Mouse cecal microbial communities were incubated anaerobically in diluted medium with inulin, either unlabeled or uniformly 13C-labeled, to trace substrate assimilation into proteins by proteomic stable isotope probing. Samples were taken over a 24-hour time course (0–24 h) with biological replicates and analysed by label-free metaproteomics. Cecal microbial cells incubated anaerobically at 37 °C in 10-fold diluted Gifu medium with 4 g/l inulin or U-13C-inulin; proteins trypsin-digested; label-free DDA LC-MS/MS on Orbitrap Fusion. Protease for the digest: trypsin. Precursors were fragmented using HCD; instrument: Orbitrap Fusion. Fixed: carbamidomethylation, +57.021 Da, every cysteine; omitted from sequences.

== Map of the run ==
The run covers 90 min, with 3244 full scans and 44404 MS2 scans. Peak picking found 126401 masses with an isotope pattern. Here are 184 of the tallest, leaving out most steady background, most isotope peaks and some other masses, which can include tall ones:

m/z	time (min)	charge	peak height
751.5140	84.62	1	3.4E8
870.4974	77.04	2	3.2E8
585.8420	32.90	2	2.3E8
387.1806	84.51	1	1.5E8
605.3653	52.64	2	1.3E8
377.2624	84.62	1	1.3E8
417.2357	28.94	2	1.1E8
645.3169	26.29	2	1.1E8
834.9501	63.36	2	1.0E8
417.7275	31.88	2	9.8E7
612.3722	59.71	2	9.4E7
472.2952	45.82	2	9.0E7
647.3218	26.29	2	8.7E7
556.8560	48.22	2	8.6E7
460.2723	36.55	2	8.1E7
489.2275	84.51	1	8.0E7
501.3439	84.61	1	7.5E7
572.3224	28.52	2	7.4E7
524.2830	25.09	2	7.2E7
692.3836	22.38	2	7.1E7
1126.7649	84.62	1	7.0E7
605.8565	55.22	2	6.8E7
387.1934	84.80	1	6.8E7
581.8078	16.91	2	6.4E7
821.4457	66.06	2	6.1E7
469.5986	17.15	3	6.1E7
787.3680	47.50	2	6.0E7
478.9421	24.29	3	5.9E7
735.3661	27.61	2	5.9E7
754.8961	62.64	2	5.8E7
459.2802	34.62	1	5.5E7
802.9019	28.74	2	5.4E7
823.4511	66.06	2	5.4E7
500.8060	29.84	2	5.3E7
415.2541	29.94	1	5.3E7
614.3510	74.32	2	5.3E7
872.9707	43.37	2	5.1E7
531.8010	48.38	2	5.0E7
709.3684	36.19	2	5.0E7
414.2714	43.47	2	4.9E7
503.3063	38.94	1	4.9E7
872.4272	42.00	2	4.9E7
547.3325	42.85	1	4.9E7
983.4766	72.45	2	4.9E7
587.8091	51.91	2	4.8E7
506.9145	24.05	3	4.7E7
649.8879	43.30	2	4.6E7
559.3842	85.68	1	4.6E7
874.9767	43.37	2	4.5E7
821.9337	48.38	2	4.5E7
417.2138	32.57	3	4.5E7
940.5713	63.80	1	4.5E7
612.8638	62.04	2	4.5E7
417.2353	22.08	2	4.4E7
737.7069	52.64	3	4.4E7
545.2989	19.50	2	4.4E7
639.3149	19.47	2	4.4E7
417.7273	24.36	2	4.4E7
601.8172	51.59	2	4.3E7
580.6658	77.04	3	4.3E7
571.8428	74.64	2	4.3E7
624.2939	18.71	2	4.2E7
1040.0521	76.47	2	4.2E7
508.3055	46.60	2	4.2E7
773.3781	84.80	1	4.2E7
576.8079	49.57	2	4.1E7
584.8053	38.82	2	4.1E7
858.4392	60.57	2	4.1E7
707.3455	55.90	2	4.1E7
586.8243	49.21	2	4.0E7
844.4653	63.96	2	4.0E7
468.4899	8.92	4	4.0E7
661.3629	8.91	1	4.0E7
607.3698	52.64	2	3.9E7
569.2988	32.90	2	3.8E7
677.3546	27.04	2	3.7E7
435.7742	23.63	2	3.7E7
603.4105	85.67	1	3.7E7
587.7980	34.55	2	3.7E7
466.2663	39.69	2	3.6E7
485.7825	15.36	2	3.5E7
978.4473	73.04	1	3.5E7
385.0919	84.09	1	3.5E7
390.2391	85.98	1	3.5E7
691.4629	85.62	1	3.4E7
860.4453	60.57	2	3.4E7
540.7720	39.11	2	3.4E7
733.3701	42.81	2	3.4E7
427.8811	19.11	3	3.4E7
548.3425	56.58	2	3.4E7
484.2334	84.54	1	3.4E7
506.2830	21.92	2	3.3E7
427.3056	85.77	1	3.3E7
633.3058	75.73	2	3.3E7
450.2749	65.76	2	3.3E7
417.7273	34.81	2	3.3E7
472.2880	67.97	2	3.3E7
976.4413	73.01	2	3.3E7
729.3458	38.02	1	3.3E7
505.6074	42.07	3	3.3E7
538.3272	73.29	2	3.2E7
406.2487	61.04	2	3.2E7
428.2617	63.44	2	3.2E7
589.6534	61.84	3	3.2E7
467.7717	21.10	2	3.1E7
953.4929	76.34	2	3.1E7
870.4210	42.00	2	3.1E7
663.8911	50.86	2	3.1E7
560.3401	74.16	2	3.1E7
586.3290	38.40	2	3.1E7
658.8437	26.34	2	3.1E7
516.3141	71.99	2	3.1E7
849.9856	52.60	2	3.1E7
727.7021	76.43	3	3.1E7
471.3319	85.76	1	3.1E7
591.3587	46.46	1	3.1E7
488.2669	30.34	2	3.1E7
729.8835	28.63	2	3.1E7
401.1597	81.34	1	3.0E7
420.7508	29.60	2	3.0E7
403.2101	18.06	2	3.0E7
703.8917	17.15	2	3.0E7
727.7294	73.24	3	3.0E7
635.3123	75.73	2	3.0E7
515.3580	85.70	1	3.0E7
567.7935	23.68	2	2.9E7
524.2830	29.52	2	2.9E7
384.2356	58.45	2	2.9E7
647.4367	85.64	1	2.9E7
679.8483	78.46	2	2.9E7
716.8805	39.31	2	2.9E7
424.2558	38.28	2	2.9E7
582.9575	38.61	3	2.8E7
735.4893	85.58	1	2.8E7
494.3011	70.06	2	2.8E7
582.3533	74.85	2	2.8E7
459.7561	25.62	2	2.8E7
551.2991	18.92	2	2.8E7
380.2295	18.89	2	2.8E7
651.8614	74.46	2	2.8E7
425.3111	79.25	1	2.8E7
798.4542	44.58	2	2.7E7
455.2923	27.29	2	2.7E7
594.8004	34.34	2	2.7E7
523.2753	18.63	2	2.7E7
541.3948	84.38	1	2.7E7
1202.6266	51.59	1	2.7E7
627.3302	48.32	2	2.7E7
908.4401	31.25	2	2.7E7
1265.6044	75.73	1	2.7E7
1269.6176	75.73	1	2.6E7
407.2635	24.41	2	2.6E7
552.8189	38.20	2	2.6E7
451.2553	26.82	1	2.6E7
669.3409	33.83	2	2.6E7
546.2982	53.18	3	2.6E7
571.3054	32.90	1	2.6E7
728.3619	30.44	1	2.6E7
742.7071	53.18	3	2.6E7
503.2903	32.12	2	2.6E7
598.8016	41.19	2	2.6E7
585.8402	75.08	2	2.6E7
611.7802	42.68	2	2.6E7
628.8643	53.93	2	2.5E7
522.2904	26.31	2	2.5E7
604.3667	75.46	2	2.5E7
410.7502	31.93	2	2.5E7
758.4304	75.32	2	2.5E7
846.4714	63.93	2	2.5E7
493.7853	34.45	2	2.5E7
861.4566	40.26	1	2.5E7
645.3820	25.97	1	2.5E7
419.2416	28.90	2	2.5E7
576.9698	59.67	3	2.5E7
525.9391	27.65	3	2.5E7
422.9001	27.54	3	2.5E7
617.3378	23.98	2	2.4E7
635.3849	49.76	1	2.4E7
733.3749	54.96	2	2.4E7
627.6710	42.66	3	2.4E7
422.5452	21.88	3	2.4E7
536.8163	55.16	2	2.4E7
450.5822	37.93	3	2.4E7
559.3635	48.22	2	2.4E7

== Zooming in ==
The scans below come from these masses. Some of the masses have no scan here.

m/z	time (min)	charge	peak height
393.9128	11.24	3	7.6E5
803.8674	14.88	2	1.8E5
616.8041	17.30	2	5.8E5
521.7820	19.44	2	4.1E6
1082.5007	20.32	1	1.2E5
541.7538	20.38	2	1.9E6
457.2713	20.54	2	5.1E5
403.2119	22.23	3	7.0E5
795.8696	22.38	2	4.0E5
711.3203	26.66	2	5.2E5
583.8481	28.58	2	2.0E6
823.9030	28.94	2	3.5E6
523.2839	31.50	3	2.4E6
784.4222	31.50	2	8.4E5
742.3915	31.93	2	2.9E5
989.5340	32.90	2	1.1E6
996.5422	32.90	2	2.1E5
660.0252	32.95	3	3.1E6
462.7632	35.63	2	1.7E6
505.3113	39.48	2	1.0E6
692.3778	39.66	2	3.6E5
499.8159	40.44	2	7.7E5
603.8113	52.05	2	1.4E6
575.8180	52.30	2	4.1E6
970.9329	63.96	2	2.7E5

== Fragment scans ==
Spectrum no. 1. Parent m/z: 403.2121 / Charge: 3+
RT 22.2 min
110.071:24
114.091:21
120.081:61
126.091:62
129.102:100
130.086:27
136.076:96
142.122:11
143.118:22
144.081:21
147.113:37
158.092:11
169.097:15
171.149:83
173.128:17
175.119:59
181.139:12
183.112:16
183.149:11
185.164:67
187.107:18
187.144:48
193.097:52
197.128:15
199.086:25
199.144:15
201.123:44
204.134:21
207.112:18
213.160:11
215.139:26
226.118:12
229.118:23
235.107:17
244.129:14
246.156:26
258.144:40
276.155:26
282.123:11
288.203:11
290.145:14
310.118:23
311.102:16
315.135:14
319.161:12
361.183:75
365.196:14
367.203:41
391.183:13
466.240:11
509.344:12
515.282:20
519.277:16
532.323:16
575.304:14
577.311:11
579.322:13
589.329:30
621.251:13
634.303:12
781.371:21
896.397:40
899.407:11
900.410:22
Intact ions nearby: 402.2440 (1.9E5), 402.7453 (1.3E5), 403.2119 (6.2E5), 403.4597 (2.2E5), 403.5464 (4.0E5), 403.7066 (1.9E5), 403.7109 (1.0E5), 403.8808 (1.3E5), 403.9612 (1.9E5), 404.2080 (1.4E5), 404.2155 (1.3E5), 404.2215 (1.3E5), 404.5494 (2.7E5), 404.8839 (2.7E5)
Peak assignments: 120.081 (immonium F), 129.102 (y1-H2O), 130.086 (y1-NH3), 147.113 (y1), 171.149 (a2), 199.144 (b2), 258.144 (y2-H2O), 276.155 (y2), 391.183 (y3), 519.277 (y4), 634.303 (y5), 781.371 (y6), 896.397 (y7)
Suggested sequence: VVIDFDKDEK - 99%

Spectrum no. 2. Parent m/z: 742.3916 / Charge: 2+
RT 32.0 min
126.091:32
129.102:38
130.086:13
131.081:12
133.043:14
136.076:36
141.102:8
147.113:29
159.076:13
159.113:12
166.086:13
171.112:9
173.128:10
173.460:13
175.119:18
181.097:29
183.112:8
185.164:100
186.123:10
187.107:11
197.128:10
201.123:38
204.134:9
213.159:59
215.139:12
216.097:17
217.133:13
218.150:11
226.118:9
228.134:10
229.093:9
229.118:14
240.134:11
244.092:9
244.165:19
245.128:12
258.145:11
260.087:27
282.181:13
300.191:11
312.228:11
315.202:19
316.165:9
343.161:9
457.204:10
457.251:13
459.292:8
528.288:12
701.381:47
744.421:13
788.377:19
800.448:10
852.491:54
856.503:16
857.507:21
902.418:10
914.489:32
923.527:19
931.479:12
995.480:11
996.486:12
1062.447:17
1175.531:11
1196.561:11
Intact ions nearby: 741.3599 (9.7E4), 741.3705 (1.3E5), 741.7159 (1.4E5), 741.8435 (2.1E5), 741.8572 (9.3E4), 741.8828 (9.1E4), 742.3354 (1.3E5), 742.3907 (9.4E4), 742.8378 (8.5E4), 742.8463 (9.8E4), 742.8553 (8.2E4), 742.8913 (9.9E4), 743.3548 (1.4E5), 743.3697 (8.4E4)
Peak assignments: 129.102 (y1-H2O), 130.086 (y1-NH3), 147.113 (y1), 201.123 (a2), 218.150 (y2), 229.118 (b2), 315.202 (y3), 343.161 (b3), 457.204 (b4), 701.381 (y7), 800.448 (y8), 914.489 (y9)
Suggested sequence: DINNINVPTTSPAK - 99%

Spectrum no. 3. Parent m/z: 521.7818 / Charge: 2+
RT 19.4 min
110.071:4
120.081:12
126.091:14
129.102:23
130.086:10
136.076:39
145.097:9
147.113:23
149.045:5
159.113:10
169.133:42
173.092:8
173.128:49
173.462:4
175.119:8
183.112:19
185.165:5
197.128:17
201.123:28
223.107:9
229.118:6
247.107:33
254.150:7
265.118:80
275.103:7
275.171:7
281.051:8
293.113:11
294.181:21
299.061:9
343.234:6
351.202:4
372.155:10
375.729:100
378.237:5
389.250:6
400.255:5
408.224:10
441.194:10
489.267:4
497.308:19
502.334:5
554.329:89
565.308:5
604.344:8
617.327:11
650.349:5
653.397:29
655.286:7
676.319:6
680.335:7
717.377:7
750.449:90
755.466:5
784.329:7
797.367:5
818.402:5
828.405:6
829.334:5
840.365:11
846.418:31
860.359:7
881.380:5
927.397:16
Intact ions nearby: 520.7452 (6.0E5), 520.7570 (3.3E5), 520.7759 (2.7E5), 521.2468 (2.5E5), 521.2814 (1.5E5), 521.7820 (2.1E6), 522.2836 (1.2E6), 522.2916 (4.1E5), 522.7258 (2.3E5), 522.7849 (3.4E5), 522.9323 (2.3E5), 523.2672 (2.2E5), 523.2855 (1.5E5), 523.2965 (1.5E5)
Peak assignments: 129.102 (y1-H2O), 130.086 (y1-NH3), 136.076 (immonium Y), 147.113 (y1), 169.133 (int PV-CO), 197.128 (int PV), 254.150 (int PVG), 265.118 (a2), 275.103 (b2-H2O), 293.113 (b2), 343.234 (y3), 351.202 (int PVGP), 372.155 (b3-H2O), 375.729 (y8²⁺), 400.255 (y4), 408.224 (int PVGPG), 497.308 (y5), 554.329 (y6), 653.397 (y7), 750.449 (y8)
Suggested sequence: EYPVGPGPVK - 99%

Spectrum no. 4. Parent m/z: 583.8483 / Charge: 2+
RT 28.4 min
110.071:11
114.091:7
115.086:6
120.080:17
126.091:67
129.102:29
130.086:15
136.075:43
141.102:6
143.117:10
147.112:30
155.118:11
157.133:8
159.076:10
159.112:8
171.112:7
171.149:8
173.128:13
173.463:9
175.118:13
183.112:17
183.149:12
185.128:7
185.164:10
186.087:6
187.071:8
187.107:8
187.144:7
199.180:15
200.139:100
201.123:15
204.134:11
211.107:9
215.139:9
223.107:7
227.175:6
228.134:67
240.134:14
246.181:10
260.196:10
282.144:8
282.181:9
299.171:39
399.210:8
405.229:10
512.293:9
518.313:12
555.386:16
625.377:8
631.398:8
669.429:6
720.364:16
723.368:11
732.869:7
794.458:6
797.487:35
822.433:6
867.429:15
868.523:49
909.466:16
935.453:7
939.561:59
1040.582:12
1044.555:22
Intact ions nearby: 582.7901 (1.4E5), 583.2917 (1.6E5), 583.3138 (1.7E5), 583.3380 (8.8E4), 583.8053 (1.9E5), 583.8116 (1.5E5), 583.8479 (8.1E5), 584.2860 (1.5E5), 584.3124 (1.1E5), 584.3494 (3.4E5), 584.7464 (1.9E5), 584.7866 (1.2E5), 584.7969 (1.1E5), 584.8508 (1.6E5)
Peak assignments: 129.102 (y1-H2O), 130.086 (y1-NH3), 147.112 (y1), 157.133 (int LA-CO), 185.128 (int LA), 186.087 (int AN), 200.139 (a2), 211.107 (b2-NH3), 228.134 (b2), 246.181 (y2), 282.144 (b3-NH3), 299.171 (b3), 518.313 (y11-NH3²⁺), 555.386 (y5), 669.429 (y6), 797.487 (y8), 868.523 (y9), 939.561 (y10)
Suggested sequence: NLAAGANPIVVK - 99%

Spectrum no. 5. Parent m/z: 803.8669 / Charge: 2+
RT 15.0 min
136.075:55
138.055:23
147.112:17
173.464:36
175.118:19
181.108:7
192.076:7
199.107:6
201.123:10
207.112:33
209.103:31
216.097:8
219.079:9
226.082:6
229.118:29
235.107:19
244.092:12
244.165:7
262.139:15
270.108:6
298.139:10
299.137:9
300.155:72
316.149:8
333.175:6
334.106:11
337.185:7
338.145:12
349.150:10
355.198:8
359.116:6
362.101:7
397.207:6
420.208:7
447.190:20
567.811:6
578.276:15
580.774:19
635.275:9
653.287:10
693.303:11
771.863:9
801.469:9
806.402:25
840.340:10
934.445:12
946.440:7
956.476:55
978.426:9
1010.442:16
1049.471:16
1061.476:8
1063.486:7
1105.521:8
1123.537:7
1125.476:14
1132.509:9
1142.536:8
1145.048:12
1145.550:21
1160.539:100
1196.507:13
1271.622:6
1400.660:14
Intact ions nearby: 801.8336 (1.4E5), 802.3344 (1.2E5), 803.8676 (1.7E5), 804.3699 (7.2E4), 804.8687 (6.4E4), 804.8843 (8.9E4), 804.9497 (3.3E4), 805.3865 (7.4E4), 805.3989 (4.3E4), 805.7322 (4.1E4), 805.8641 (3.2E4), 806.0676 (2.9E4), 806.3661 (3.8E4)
Peak assignments: 147.112 (y1), 201.123 (a2), 229.118 (b2), 300.155 (b3), 334.106 (int DAM(ox)), 447.190 (b4), 580.774 (y11²⁺), 771.863 (precursor-CH4SO²⁺), 934.445 (y9), 1063.486 (y10), 1142.536 (y11-H2O), 1160.539 (y11)
Suggested sequence: IDAM(ox)PESEQAEATAK - 90%

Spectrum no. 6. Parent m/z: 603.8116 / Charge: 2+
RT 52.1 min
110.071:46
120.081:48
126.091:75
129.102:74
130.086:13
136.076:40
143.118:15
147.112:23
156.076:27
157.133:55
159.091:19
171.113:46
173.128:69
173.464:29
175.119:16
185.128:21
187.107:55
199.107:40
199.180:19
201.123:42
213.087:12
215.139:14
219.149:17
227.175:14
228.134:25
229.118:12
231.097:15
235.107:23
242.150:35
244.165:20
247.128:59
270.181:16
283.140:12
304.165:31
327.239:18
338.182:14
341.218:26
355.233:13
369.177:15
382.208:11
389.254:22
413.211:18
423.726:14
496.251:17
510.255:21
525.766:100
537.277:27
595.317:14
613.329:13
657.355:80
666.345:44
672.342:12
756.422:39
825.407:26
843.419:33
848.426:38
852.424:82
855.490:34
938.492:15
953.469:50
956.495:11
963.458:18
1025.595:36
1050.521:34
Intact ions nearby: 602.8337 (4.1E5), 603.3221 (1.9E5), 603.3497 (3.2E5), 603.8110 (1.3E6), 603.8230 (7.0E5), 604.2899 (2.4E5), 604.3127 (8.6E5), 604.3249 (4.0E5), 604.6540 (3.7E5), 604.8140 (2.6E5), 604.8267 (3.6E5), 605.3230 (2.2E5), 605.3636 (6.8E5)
Peak assignments: 120.081 (immonium F), 129.102 (a2), 130.086 (y1-NH3), 147.112 (y1), 159.091 (immonium W), 304.165 (int GVF), 510.255 (y4), 525.766 (y9²⁺), 666.345 (y6), 852.424 (y7), 953.469 (y8), 1050.521 (y9)
Suggested sequence: GVPTWGVFTDK - 99%

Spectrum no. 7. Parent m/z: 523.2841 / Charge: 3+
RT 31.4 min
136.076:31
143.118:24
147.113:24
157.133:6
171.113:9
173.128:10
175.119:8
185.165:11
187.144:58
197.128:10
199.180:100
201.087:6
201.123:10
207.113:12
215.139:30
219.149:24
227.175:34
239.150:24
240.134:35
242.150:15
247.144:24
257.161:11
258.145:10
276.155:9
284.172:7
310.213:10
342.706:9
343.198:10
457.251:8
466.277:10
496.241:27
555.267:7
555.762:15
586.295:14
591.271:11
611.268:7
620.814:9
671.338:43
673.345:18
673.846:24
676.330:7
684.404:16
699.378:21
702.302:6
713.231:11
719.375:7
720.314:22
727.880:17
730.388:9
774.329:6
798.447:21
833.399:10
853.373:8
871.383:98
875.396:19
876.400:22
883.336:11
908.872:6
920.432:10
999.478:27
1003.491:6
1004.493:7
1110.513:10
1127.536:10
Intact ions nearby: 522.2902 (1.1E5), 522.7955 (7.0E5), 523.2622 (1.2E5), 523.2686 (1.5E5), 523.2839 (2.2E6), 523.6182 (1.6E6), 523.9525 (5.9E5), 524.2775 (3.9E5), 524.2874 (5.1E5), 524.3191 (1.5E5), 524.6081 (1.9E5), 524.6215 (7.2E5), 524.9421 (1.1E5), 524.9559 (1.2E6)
Peak assignments: 136.076 (immonium Y), 147.113 (y1), 187.144 (int LT-CO), 197.128 (int LT-H2O), 199.180 (a2), 215.139 (int LT), 227.175 (b2), 242.150 (int LQ), 257.161 (int QK), 258.145 (y2-H2O), 276.155 (y2), 310.213 (b3-H2O), 343.198 (int TLQ), 496.241 (y4), 555.267 (y9-H2O²⁺), 555.762 (y9-NH3²⁺), 611.268 (y5), 620.814 (y10²⁺), 671.338 (y11²⁺), 727.880 (y12²⁺), 774.329 (y6), 853.373 (y7-H2O), 871.383 (y7), 999.478 (y8), 1110.513 (y9-NH3), 1127.536 (y9)
Suggested sequence: ILTLQKPYDGYEK - 99%

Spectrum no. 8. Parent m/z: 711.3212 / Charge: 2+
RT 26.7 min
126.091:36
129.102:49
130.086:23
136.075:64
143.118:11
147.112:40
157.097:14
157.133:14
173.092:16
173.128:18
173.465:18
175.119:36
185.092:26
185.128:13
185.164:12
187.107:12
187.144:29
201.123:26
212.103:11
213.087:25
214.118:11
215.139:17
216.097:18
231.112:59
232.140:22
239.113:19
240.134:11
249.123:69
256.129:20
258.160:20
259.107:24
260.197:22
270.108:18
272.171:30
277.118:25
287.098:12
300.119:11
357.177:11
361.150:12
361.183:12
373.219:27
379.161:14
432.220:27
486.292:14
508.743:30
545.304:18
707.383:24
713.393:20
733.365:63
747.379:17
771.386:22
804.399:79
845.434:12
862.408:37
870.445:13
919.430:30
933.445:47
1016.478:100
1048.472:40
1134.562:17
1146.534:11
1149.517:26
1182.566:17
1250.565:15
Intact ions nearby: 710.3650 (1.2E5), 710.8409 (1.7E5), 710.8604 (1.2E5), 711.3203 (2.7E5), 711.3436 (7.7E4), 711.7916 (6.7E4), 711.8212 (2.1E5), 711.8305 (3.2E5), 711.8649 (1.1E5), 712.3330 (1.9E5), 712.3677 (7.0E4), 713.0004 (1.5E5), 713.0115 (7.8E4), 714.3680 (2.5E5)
Peak assignments: 136.075 (immonium Y), 175.119 (y1), 249.123 (a2), 259.107 (b2-H2O), 270.108 (int PDG), 272.171 (y2), 277.118 (b2), 361.150 (int NYT-H2O), 373.219 (y3), 379.161 (int NYT), 508.743 (y9²⁺), 747.379 (y6), 804.399 (y7), 919.430 (y8), 1016.478 (y9)
Suggested sequence: EFEPDGPNYTPR - 99%

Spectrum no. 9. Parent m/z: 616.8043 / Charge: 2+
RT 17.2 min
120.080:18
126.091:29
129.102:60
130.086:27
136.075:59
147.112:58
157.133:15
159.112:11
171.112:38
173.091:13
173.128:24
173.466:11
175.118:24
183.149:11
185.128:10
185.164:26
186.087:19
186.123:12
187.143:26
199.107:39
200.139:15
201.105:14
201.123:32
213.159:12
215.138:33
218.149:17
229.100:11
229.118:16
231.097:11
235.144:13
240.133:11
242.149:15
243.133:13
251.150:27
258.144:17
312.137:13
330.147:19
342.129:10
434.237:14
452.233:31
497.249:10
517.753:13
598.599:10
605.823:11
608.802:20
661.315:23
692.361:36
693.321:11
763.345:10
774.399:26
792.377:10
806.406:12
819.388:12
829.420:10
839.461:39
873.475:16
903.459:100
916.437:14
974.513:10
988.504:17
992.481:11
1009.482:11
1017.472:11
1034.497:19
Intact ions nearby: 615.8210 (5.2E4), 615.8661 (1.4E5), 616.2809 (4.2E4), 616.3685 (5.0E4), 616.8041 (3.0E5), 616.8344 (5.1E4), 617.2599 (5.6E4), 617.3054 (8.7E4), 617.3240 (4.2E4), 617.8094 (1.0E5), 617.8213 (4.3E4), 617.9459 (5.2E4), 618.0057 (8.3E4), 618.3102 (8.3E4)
Peak assignments: 129.102 (y1-H2O), 130.086 (y1-NH3), 147.112 (y1), 171.112 (a2), 199.107 (b2), 258.144 (y2-H2O), 312.137 (b3-H2O), 330.147 (b3), 452.233 (y8²⁺), 517.753 (y9²⁺), 693.321 (y6), 806.406 (y7), 839.461 (y8-CH4SO), 903.459 (y8), 1017.472 (y9-NH3), 1034.497 (y9)
Suggested sequence: TPMPIAQM(ox)AEK - 99%

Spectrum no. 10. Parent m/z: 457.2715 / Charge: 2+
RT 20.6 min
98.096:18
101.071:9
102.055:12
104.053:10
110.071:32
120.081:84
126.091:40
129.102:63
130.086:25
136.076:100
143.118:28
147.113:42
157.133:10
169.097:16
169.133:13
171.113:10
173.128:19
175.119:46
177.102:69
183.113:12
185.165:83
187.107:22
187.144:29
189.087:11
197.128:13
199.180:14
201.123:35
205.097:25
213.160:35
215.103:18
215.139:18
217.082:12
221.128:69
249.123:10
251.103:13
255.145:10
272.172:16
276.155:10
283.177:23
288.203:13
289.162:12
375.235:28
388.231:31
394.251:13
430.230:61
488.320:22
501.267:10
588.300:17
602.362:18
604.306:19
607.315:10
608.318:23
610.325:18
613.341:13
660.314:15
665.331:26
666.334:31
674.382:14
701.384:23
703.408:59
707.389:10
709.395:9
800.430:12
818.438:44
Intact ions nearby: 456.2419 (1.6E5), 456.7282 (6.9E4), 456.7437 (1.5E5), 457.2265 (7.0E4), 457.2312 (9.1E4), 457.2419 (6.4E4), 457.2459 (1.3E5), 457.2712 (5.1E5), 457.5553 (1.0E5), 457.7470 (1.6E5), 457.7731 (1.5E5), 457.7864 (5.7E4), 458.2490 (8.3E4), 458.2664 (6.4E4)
Peak assignments: 102.055 (immonium E), 185.165 (a2), 213.160 (b2), 276.155 (y2), 375.235 (b8-NH3²⁺), 430.230 (y4), 501.267 (y5), 588.300 (y6), 701.384 (y7)
Suggested sequence: LVISAPGKE - 80%

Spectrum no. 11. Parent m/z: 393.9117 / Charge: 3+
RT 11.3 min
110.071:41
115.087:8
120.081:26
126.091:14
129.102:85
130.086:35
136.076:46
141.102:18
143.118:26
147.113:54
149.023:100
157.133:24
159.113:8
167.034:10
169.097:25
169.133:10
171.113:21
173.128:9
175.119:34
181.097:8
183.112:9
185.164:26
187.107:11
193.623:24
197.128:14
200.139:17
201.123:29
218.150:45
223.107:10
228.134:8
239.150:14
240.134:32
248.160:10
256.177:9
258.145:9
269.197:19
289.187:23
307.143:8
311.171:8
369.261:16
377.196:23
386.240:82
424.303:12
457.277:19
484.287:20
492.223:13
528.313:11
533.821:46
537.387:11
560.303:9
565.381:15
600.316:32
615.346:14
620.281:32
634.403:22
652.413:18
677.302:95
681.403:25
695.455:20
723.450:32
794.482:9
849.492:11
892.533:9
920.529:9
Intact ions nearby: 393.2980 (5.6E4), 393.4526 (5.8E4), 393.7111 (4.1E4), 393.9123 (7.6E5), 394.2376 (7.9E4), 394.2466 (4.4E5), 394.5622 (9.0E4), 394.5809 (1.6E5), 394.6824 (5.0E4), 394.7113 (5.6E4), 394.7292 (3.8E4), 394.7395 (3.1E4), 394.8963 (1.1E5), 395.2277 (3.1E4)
Peak assignments: 129.102 (y1-H2O), 130.086 (y1-NH3), 147.113 (y1), 185.164 (a2), 193.623 (y4²⁺), 200.139 (y2-H2O), 201.123 (y2-NH3), 218.150 (y2), 240.134 (int AAP), 258.145 (int VSA), 289.187 (y3), 311.171 (int AAPA), 369.261 (b3), 386.240 (y4), 457.277 (y5), 484.287 (y10²⁺), 528.313 (y6), 533.821 (y11²⁺), 537.387 (a5), 565.381 (b5), 615.346 (y7), 634.403 (b6-H2O), 652.413 (b6), 695.455 (a7), 723.450 (b7), 794.482 (b8)
Suggested sequence: IVRPVSAAPAAK - 99%

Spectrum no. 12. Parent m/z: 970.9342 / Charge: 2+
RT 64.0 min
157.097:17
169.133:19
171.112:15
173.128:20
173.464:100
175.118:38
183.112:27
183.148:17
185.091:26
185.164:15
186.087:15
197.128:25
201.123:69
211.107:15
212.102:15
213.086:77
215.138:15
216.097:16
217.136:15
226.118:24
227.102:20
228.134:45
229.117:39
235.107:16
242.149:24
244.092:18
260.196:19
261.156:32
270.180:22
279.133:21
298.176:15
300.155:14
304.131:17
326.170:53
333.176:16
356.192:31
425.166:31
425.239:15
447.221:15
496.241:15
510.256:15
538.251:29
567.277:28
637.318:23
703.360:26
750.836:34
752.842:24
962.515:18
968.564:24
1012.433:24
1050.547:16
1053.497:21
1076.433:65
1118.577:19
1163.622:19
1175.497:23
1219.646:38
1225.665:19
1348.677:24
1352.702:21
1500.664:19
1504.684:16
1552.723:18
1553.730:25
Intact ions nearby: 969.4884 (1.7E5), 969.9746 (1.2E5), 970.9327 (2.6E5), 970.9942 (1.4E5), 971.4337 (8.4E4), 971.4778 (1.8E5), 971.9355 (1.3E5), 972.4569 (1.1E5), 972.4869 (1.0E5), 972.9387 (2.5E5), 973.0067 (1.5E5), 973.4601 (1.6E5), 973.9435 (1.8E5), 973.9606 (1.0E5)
Peak assignments: 201.123 (a2), 211.107 (b2-H2O), 229.117 (b2), 261.156 (y2), 270.180 (int LVG), 298.176 (a3), 304.131 (int VGM(ox)), 326.170 (b3), 425.166 (int PDPD), 425.239 (int PDLV), 447.221 (y4), 510.256 (a5), 538.251 (b5), 637.318 (int PDPDLV), 750.836 (y13²⁺), 1012.433 (y9-CH4SO), 1076.433 (y9), 1175.497 (y10), 1500.664 (y13)
Suggested sequence: EVPDPDLVGM(ox)FYDDANK - 99%

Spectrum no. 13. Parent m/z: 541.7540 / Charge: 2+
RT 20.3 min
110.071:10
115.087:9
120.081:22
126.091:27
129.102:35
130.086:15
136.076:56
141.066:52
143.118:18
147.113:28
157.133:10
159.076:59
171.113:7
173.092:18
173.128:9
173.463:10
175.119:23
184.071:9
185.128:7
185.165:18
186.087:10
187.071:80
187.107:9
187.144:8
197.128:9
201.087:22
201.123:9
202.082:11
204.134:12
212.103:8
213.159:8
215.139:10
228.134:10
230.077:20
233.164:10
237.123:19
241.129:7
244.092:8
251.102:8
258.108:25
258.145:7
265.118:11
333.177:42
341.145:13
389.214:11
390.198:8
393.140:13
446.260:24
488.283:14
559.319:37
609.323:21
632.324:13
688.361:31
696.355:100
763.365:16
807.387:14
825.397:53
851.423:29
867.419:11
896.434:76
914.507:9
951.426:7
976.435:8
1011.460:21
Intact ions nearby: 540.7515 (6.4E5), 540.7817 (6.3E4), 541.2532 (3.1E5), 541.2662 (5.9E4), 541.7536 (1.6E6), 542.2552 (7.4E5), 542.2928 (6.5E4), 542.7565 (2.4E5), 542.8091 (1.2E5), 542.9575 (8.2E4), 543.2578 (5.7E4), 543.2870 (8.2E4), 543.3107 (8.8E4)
Peak assignments: 129.102 (y1-H2O), 130.086 (y1-NH3), 136.076 (immonium Y), 143.118 (int LG-CO), 147.113 (y1), 159.076 (a2), 171.113 (int LG), 173.092 (int AE-CO), 187.071 (b2), 201.087 (int AE), 251.102 (int SY), 258.108 (b3), 258.145 (y2-H2O), 333.177 (y3), 446.260 (y4), 609.323 (y5), 696.355 (y6), 807.387 (y7-H2O), 825.397 (y7), 896.434 (y8), 1011.460 (y9)
Suggested sequence: ADAESYLGEK - 99%
Further peaks fit a co-eluting peptide: GAGMMLEGADK [z=2] - 186.087 (b3), 390.198 (y4), 632.324 (y6), 763.365 (y7), 951.426 (y9)

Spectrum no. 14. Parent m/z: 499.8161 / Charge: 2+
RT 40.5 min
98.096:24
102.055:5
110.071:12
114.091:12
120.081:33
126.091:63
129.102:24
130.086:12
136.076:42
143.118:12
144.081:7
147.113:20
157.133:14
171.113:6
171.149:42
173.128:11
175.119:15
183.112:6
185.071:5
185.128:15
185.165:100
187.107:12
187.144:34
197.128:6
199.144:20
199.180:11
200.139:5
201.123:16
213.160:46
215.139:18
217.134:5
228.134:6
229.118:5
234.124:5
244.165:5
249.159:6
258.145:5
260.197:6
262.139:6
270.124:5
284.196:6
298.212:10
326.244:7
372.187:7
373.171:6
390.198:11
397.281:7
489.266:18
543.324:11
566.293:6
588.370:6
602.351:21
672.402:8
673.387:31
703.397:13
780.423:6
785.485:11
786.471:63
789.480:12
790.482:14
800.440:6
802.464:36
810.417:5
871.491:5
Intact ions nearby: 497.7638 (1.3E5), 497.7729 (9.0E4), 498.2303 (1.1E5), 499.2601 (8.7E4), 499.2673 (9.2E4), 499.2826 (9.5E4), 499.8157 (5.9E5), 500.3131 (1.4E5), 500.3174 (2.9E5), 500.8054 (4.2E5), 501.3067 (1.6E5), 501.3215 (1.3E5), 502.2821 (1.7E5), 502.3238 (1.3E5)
Peak assignments: 129.102 (y1-H2O), 130.086 (y1-NH3), 147.113 (y1), 185.165 (a2), 213.160 (b2), 262.139 (y2), 284.196 (int VLA), 326.244 (b3), 372.187 (y3-H2O), 373.171 (y3-NH3), 390.198 (y3), 397.281 (b4), 489.266 (y4), 602.351 (y5), 673.387 (y6), 786.471 (y7)
Suggested sequence: LVLAIVQDK - 99%
Further peaks fit a co-eluting peptide: VVVDALSGLK [z=2] - 199.144 (b2), 260.197 (y2), 298.212 (b3), 588.370 (y6), 703.397 (y7), 802.464 (y8)

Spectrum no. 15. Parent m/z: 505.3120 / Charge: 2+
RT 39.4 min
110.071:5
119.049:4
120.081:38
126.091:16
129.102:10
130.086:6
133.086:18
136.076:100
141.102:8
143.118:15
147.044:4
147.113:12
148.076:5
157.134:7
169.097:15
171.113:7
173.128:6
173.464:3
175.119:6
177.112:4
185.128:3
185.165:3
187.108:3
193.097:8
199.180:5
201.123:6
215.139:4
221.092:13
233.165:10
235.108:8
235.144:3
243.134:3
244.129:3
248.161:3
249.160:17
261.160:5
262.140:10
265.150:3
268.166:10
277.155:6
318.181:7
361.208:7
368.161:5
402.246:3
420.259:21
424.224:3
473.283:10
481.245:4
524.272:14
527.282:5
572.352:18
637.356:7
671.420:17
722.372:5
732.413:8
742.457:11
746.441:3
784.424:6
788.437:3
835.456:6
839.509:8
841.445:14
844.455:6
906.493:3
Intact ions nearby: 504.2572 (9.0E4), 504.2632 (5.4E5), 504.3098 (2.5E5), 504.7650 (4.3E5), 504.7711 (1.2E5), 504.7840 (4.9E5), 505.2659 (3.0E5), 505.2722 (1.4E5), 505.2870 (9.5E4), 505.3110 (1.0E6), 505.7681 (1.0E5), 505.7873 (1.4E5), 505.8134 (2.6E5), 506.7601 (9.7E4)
Peak assignments: 143.118 (a2), 171.113 (b2), 175.119 (y1), 268.166 (b3), 402.246 (y3), 420.259 (y8²⁺), 473.283 (y4), 572.352 (y5), 671.420 (y6), 742.457 (y7), 839.509 (y8)
Suggested sequence: GLPAVVAINR - 99%

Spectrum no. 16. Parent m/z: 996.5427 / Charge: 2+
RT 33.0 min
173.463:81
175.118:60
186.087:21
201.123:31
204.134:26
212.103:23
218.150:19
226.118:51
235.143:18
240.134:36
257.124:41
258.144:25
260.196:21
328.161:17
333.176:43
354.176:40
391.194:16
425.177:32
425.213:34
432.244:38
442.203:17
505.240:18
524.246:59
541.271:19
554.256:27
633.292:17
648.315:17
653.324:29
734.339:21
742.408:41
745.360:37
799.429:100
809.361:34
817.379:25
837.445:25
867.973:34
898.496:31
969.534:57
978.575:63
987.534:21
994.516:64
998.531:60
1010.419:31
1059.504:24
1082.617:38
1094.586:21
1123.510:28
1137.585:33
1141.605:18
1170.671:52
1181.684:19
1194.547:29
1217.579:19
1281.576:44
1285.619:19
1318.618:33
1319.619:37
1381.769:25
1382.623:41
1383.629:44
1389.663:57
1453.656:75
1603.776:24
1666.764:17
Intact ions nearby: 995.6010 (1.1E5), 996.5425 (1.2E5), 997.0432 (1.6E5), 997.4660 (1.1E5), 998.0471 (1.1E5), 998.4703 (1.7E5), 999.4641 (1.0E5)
Peak assignments: no assignments
Suggested sequence: no confident match

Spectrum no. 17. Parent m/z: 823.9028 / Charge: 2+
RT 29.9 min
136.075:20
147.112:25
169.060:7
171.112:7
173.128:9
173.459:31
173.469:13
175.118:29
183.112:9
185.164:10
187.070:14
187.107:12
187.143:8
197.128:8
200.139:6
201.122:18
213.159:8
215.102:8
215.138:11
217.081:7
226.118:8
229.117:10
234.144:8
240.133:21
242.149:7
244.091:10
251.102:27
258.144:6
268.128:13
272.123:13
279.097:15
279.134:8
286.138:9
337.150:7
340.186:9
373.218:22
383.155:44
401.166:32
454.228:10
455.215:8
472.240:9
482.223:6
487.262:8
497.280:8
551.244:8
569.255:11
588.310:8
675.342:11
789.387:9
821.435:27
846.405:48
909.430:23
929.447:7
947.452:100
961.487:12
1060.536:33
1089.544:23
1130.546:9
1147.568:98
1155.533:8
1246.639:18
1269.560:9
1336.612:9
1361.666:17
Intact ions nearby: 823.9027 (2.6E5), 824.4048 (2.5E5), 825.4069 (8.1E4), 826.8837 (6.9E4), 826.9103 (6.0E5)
Peak assignments: 169.060 (b2-H2O), 173.128 (int SI-CO), 175.118 (y1), 183.112 (int SI-H2O), 187.070 (b2), 187.107 (int VS), 187.143 (int IT-CO), 197.128 (int IT-H2O), 201.122 (int SI), 215.102 (int VD), 215.138 (int IT), 258.144 (a3), 268.128 (b3-H2O), 272.123 (int GVD), 286.138 (b3), 373.218 (y3), 383.155 (b4-H2O), 401.166 (b4), 482.223 (b5-H2O), 487.262 (y4), 569.255 (b6-H2O), 588.310 (y5), 675.342 (y6), 789.387 (y7), 846.405 (y8), 929.447 (y9-H2O), 947.452 (y9), 1060.536 (y10), 1130.546 (y11-NH3), 1147.568 (y11), 1246.639 (y12), 1361.666 (y13)
Suggested sequence: EGVDVSITGNSTNPTR - 99%

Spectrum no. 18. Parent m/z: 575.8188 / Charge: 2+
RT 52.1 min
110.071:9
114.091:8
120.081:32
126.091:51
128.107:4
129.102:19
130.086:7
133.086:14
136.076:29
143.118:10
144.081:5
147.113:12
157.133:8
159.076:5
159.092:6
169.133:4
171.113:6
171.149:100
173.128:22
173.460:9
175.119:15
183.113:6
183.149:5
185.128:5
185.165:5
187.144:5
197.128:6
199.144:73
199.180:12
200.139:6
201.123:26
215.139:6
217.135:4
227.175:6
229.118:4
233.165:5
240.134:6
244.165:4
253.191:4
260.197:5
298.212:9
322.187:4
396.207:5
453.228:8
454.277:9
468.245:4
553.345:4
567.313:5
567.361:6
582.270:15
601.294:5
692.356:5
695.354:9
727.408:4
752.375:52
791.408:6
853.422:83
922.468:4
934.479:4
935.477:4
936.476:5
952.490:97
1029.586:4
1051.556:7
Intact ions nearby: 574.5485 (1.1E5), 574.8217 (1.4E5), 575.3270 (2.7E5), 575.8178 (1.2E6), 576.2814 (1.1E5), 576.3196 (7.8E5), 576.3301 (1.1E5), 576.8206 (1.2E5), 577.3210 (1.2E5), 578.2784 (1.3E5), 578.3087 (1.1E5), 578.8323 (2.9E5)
Peak assignments: 120.081 (immonium F), 143.118 (int GI-CO), 159.076 (int TG), 171.113 (int GI), 171.149 (a2), 173.128 (int VT-CO), 175.119 (y1), 183.113 (int VT-H2O), 199.144 (b2), 201.123 (int VT), 298.212 (b3), 322.187 (y2), 453.228 (y3), 582.270 (y4), 695.354 (y5), 752.375 (y6), 853.422 (y7), 934.479 (y8-H2O), 935.477 (y8-H2O M+1), 936.476 (y8-H2O M+2), 952.490 (y8), 1051.556 (y9)
Suggested sequence: VVVTGIEMFR - 99%

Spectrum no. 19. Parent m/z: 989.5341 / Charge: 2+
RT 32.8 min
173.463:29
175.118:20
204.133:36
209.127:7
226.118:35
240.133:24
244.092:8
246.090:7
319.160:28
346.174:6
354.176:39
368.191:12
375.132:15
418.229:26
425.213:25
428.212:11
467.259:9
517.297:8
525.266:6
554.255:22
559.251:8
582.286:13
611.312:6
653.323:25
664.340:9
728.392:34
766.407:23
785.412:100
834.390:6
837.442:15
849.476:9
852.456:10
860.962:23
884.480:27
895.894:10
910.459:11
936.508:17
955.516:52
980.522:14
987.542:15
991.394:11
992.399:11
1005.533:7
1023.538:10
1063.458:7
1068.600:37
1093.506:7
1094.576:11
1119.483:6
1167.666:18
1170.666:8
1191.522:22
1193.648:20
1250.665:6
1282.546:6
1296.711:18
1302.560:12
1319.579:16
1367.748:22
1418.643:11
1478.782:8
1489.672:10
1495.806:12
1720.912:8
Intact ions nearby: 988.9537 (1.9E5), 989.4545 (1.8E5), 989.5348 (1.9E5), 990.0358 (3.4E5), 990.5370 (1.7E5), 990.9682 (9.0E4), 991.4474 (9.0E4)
Peak assignments: 204.133 (y2), 226.118 (int PQ), 240.133 (b2-H2O), 319.160 (y3), 354.176 (int PQQ), 418.229 (y4), 425.213 (int PQQA), 428.212 (int QAEV), 517.297 (y5), 525.266 (int PGGVVD), 554.255 (int PQQAE), 611.312 (b5), 653.323 (int PQQAEV), 664.340 (b6-H2O), 728.392 (y8), 785.412 (y9), 852.456 (y18-NH3²⁺), 860.962 (y18²⁺), 884.480 (y10), 910.459 (b8), 955.516 (y11), 980.522 (precursor-H2O²⁺), 1005.533 (b9-H2O), 1023.538 (b9), 1068.600 (y12), 1094.576 (b10), 1167.666 (y13), 1193.648 (b11), 1250.665 (b12), 1296.711 (y14), 1367.748 (y15), 1478.782 (y16-NH3), 1495.806 (y16), 1720.912 (y18)
Suggested sequence: EKPQQAEVIAVGPGGVVDGK - 99%

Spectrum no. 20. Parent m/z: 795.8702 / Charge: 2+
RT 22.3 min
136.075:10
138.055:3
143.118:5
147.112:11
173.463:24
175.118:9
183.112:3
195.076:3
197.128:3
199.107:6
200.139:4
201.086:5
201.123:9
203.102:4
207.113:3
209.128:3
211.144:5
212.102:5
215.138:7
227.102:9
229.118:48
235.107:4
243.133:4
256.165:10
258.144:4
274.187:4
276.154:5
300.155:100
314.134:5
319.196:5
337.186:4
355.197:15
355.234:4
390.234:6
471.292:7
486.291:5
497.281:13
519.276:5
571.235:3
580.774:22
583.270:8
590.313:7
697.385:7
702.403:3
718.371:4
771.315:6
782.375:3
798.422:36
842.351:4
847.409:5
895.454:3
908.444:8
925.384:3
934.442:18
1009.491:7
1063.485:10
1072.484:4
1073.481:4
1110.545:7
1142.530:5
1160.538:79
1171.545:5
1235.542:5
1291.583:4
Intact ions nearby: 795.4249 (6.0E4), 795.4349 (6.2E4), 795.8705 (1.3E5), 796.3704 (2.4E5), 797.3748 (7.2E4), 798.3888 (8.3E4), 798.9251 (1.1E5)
Relative to scan 5, this peptide measures about 15.99 Da lighter. Shared peaks include scan 5's b2, b3, y1, y9, y10, y11 and y11²⁺.
Peak assignments: 147.112 (y1), 199.107 (int PE-CO), 200.139 (y2-H2O), 201.086 (int AE), 201.123 (a2), 227.102 (int PE), 229.118 (b2), 300.155 (b3), 314.134 (int PES), 319.196 (y3), 390.234 (y4), 519.276 (y5), 571.235 (int PESEQ), 580.774 (y11²⁺), 590.313 (y6), 718.371 (y7), 847.409 (y8), 934.442 (y9), 1063.485 (y10), 1142.530 (y11-H2O), 1160.538 (y11), 1291.583 (y12)
Suggested sequence: IDAMPESEQAEATAK - 99%

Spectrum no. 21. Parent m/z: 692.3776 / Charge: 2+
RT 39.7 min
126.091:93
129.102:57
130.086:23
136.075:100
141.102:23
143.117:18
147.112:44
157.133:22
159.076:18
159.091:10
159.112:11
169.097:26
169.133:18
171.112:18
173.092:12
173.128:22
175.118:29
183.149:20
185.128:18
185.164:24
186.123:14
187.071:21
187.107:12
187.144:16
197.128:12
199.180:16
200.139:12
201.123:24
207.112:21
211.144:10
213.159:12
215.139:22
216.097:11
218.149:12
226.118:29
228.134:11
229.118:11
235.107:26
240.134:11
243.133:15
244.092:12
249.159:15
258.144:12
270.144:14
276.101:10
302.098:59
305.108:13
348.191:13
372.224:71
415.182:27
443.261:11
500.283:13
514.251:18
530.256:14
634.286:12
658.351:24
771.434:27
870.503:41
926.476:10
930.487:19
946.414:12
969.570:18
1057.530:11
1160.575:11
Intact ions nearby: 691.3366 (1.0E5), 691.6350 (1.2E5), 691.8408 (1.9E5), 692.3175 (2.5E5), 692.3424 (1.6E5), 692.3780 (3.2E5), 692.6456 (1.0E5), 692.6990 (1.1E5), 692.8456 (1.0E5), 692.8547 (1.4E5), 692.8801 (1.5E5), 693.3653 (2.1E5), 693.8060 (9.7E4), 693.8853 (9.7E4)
Peak assignments: 129.102 (y1-H2O), 130.086 (y1-NH3), 147.112 (y1), 159.076 (a2), 187.071 (b2), 216.097 (int SAG), 226.118 (int GAP), 258.144 (y2-NH3), 302.098 (b3), 372.224 (y3), 415.182 (b4), 443.261 (y4), 500.283 (y5), 514.251 (b5), 658.351 (y7), 771.434 (y8), 870.503 (y9), 969.570 (y10)
Suggested sequence: DADLVVISAGAPQK - 99%

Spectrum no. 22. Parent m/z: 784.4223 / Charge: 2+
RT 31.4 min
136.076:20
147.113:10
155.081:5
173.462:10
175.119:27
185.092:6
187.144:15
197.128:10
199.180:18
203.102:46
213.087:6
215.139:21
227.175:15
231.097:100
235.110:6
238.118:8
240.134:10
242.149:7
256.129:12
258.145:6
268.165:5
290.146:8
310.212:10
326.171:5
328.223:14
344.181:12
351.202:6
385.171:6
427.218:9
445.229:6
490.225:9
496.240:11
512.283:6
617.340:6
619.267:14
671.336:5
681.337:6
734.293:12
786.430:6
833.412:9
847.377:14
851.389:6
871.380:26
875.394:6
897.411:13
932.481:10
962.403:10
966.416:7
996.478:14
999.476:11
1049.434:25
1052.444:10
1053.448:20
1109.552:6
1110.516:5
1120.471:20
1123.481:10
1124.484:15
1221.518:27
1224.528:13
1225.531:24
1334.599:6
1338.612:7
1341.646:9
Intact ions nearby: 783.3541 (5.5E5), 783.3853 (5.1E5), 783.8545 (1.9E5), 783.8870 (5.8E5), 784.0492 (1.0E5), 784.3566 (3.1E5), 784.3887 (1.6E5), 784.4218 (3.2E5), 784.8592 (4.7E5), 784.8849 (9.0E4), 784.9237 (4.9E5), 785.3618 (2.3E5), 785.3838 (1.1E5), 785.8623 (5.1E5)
The same neutral mass as scan 7, at another charge and at about the same time. Recurring here: scan 7's b2, y1, y4, y7, y8 and y11²⁺.
Peak assignments: 136.076 (immonium Y), 147.113 (y1), 199.180 (a2), 227.175 (b2), 258.145 (y2-H2O), 310.212 (b3-H2O), 328.223 (b3), 496.240 (y4), 671.336 (y11²⁺), 871.380 (y7), 999.476 (y8), 1110.516 (y9-NH3)
Suggested sequence: ILTLQKPYDGYEK - 99%

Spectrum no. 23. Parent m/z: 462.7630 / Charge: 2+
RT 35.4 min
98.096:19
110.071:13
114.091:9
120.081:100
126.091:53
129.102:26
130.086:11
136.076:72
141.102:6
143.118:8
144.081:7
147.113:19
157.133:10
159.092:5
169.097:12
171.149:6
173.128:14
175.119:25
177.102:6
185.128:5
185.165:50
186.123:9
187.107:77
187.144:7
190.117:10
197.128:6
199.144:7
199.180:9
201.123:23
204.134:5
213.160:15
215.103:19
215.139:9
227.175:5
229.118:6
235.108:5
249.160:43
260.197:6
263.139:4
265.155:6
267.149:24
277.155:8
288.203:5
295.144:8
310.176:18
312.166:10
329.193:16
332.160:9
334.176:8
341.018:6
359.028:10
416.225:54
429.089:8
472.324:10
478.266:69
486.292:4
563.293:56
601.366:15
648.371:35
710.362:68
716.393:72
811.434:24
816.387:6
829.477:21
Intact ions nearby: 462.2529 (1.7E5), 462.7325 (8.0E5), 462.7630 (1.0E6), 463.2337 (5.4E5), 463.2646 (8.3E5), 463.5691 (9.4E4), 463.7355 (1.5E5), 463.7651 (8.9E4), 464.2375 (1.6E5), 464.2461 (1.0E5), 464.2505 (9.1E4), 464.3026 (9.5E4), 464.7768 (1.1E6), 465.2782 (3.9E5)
Peak assignments: 120.081 (immonium F), 129.102 (y1-H2O), 130.086 (y1-NH3), 136.076 (immonium Y), 147.113 (y1), 249.160 (a2), 277.155 (b2), 332.160 (int SFP), 334.176 (b3), 478.266 (y4), 648.371 (y6), 811.434 (y7)
Suggested sequence: IYGISFPK - 98%

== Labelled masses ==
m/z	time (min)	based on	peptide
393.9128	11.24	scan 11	IVRPVSAAPAAK
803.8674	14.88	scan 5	IDAM(ox)PESEQAEATAK
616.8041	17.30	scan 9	TPMPIAQM(ox)AEK
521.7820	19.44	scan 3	EYPVGPGPVK
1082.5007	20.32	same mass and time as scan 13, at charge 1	ADAESYLGEK
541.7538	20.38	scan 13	ADAESYLGEK
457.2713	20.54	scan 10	LVISAPGKE (uncertain)
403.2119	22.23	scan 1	VVIDFDKDEK
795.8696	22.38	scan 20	IDAMPESEQAEATAK
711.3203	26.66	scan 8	EFEPDGPNYTPR
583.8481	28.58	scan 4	NLAAGANPIVVK
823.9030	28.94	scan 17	EGVDVSITGNSTNPTR
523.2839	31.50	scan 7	ILTLQKPYDGYEK
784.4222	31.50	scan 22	ILTLQKPYDGYEK
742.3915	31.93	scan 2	DINNINVPTTSPAK
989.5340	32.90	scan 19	EKPQQAEVIAVGPGGVVDGK
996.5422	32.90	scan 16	unknown
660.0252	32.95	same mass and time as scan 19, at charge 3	EKPQQAEVIAVGPGGVVDGK
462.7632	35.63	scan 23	IYGISFPK
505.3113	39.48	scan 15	GLPAVVAINR
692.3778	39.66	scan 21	DADLVVISAGAPQK
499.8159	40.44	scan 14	LVLAIVQDK
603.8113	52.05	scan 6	GVPTWGVFTDK
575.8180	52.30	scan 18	VVVTGIEMFR
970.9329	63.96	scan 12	EVPDPDLVGM(ox)FYDDANK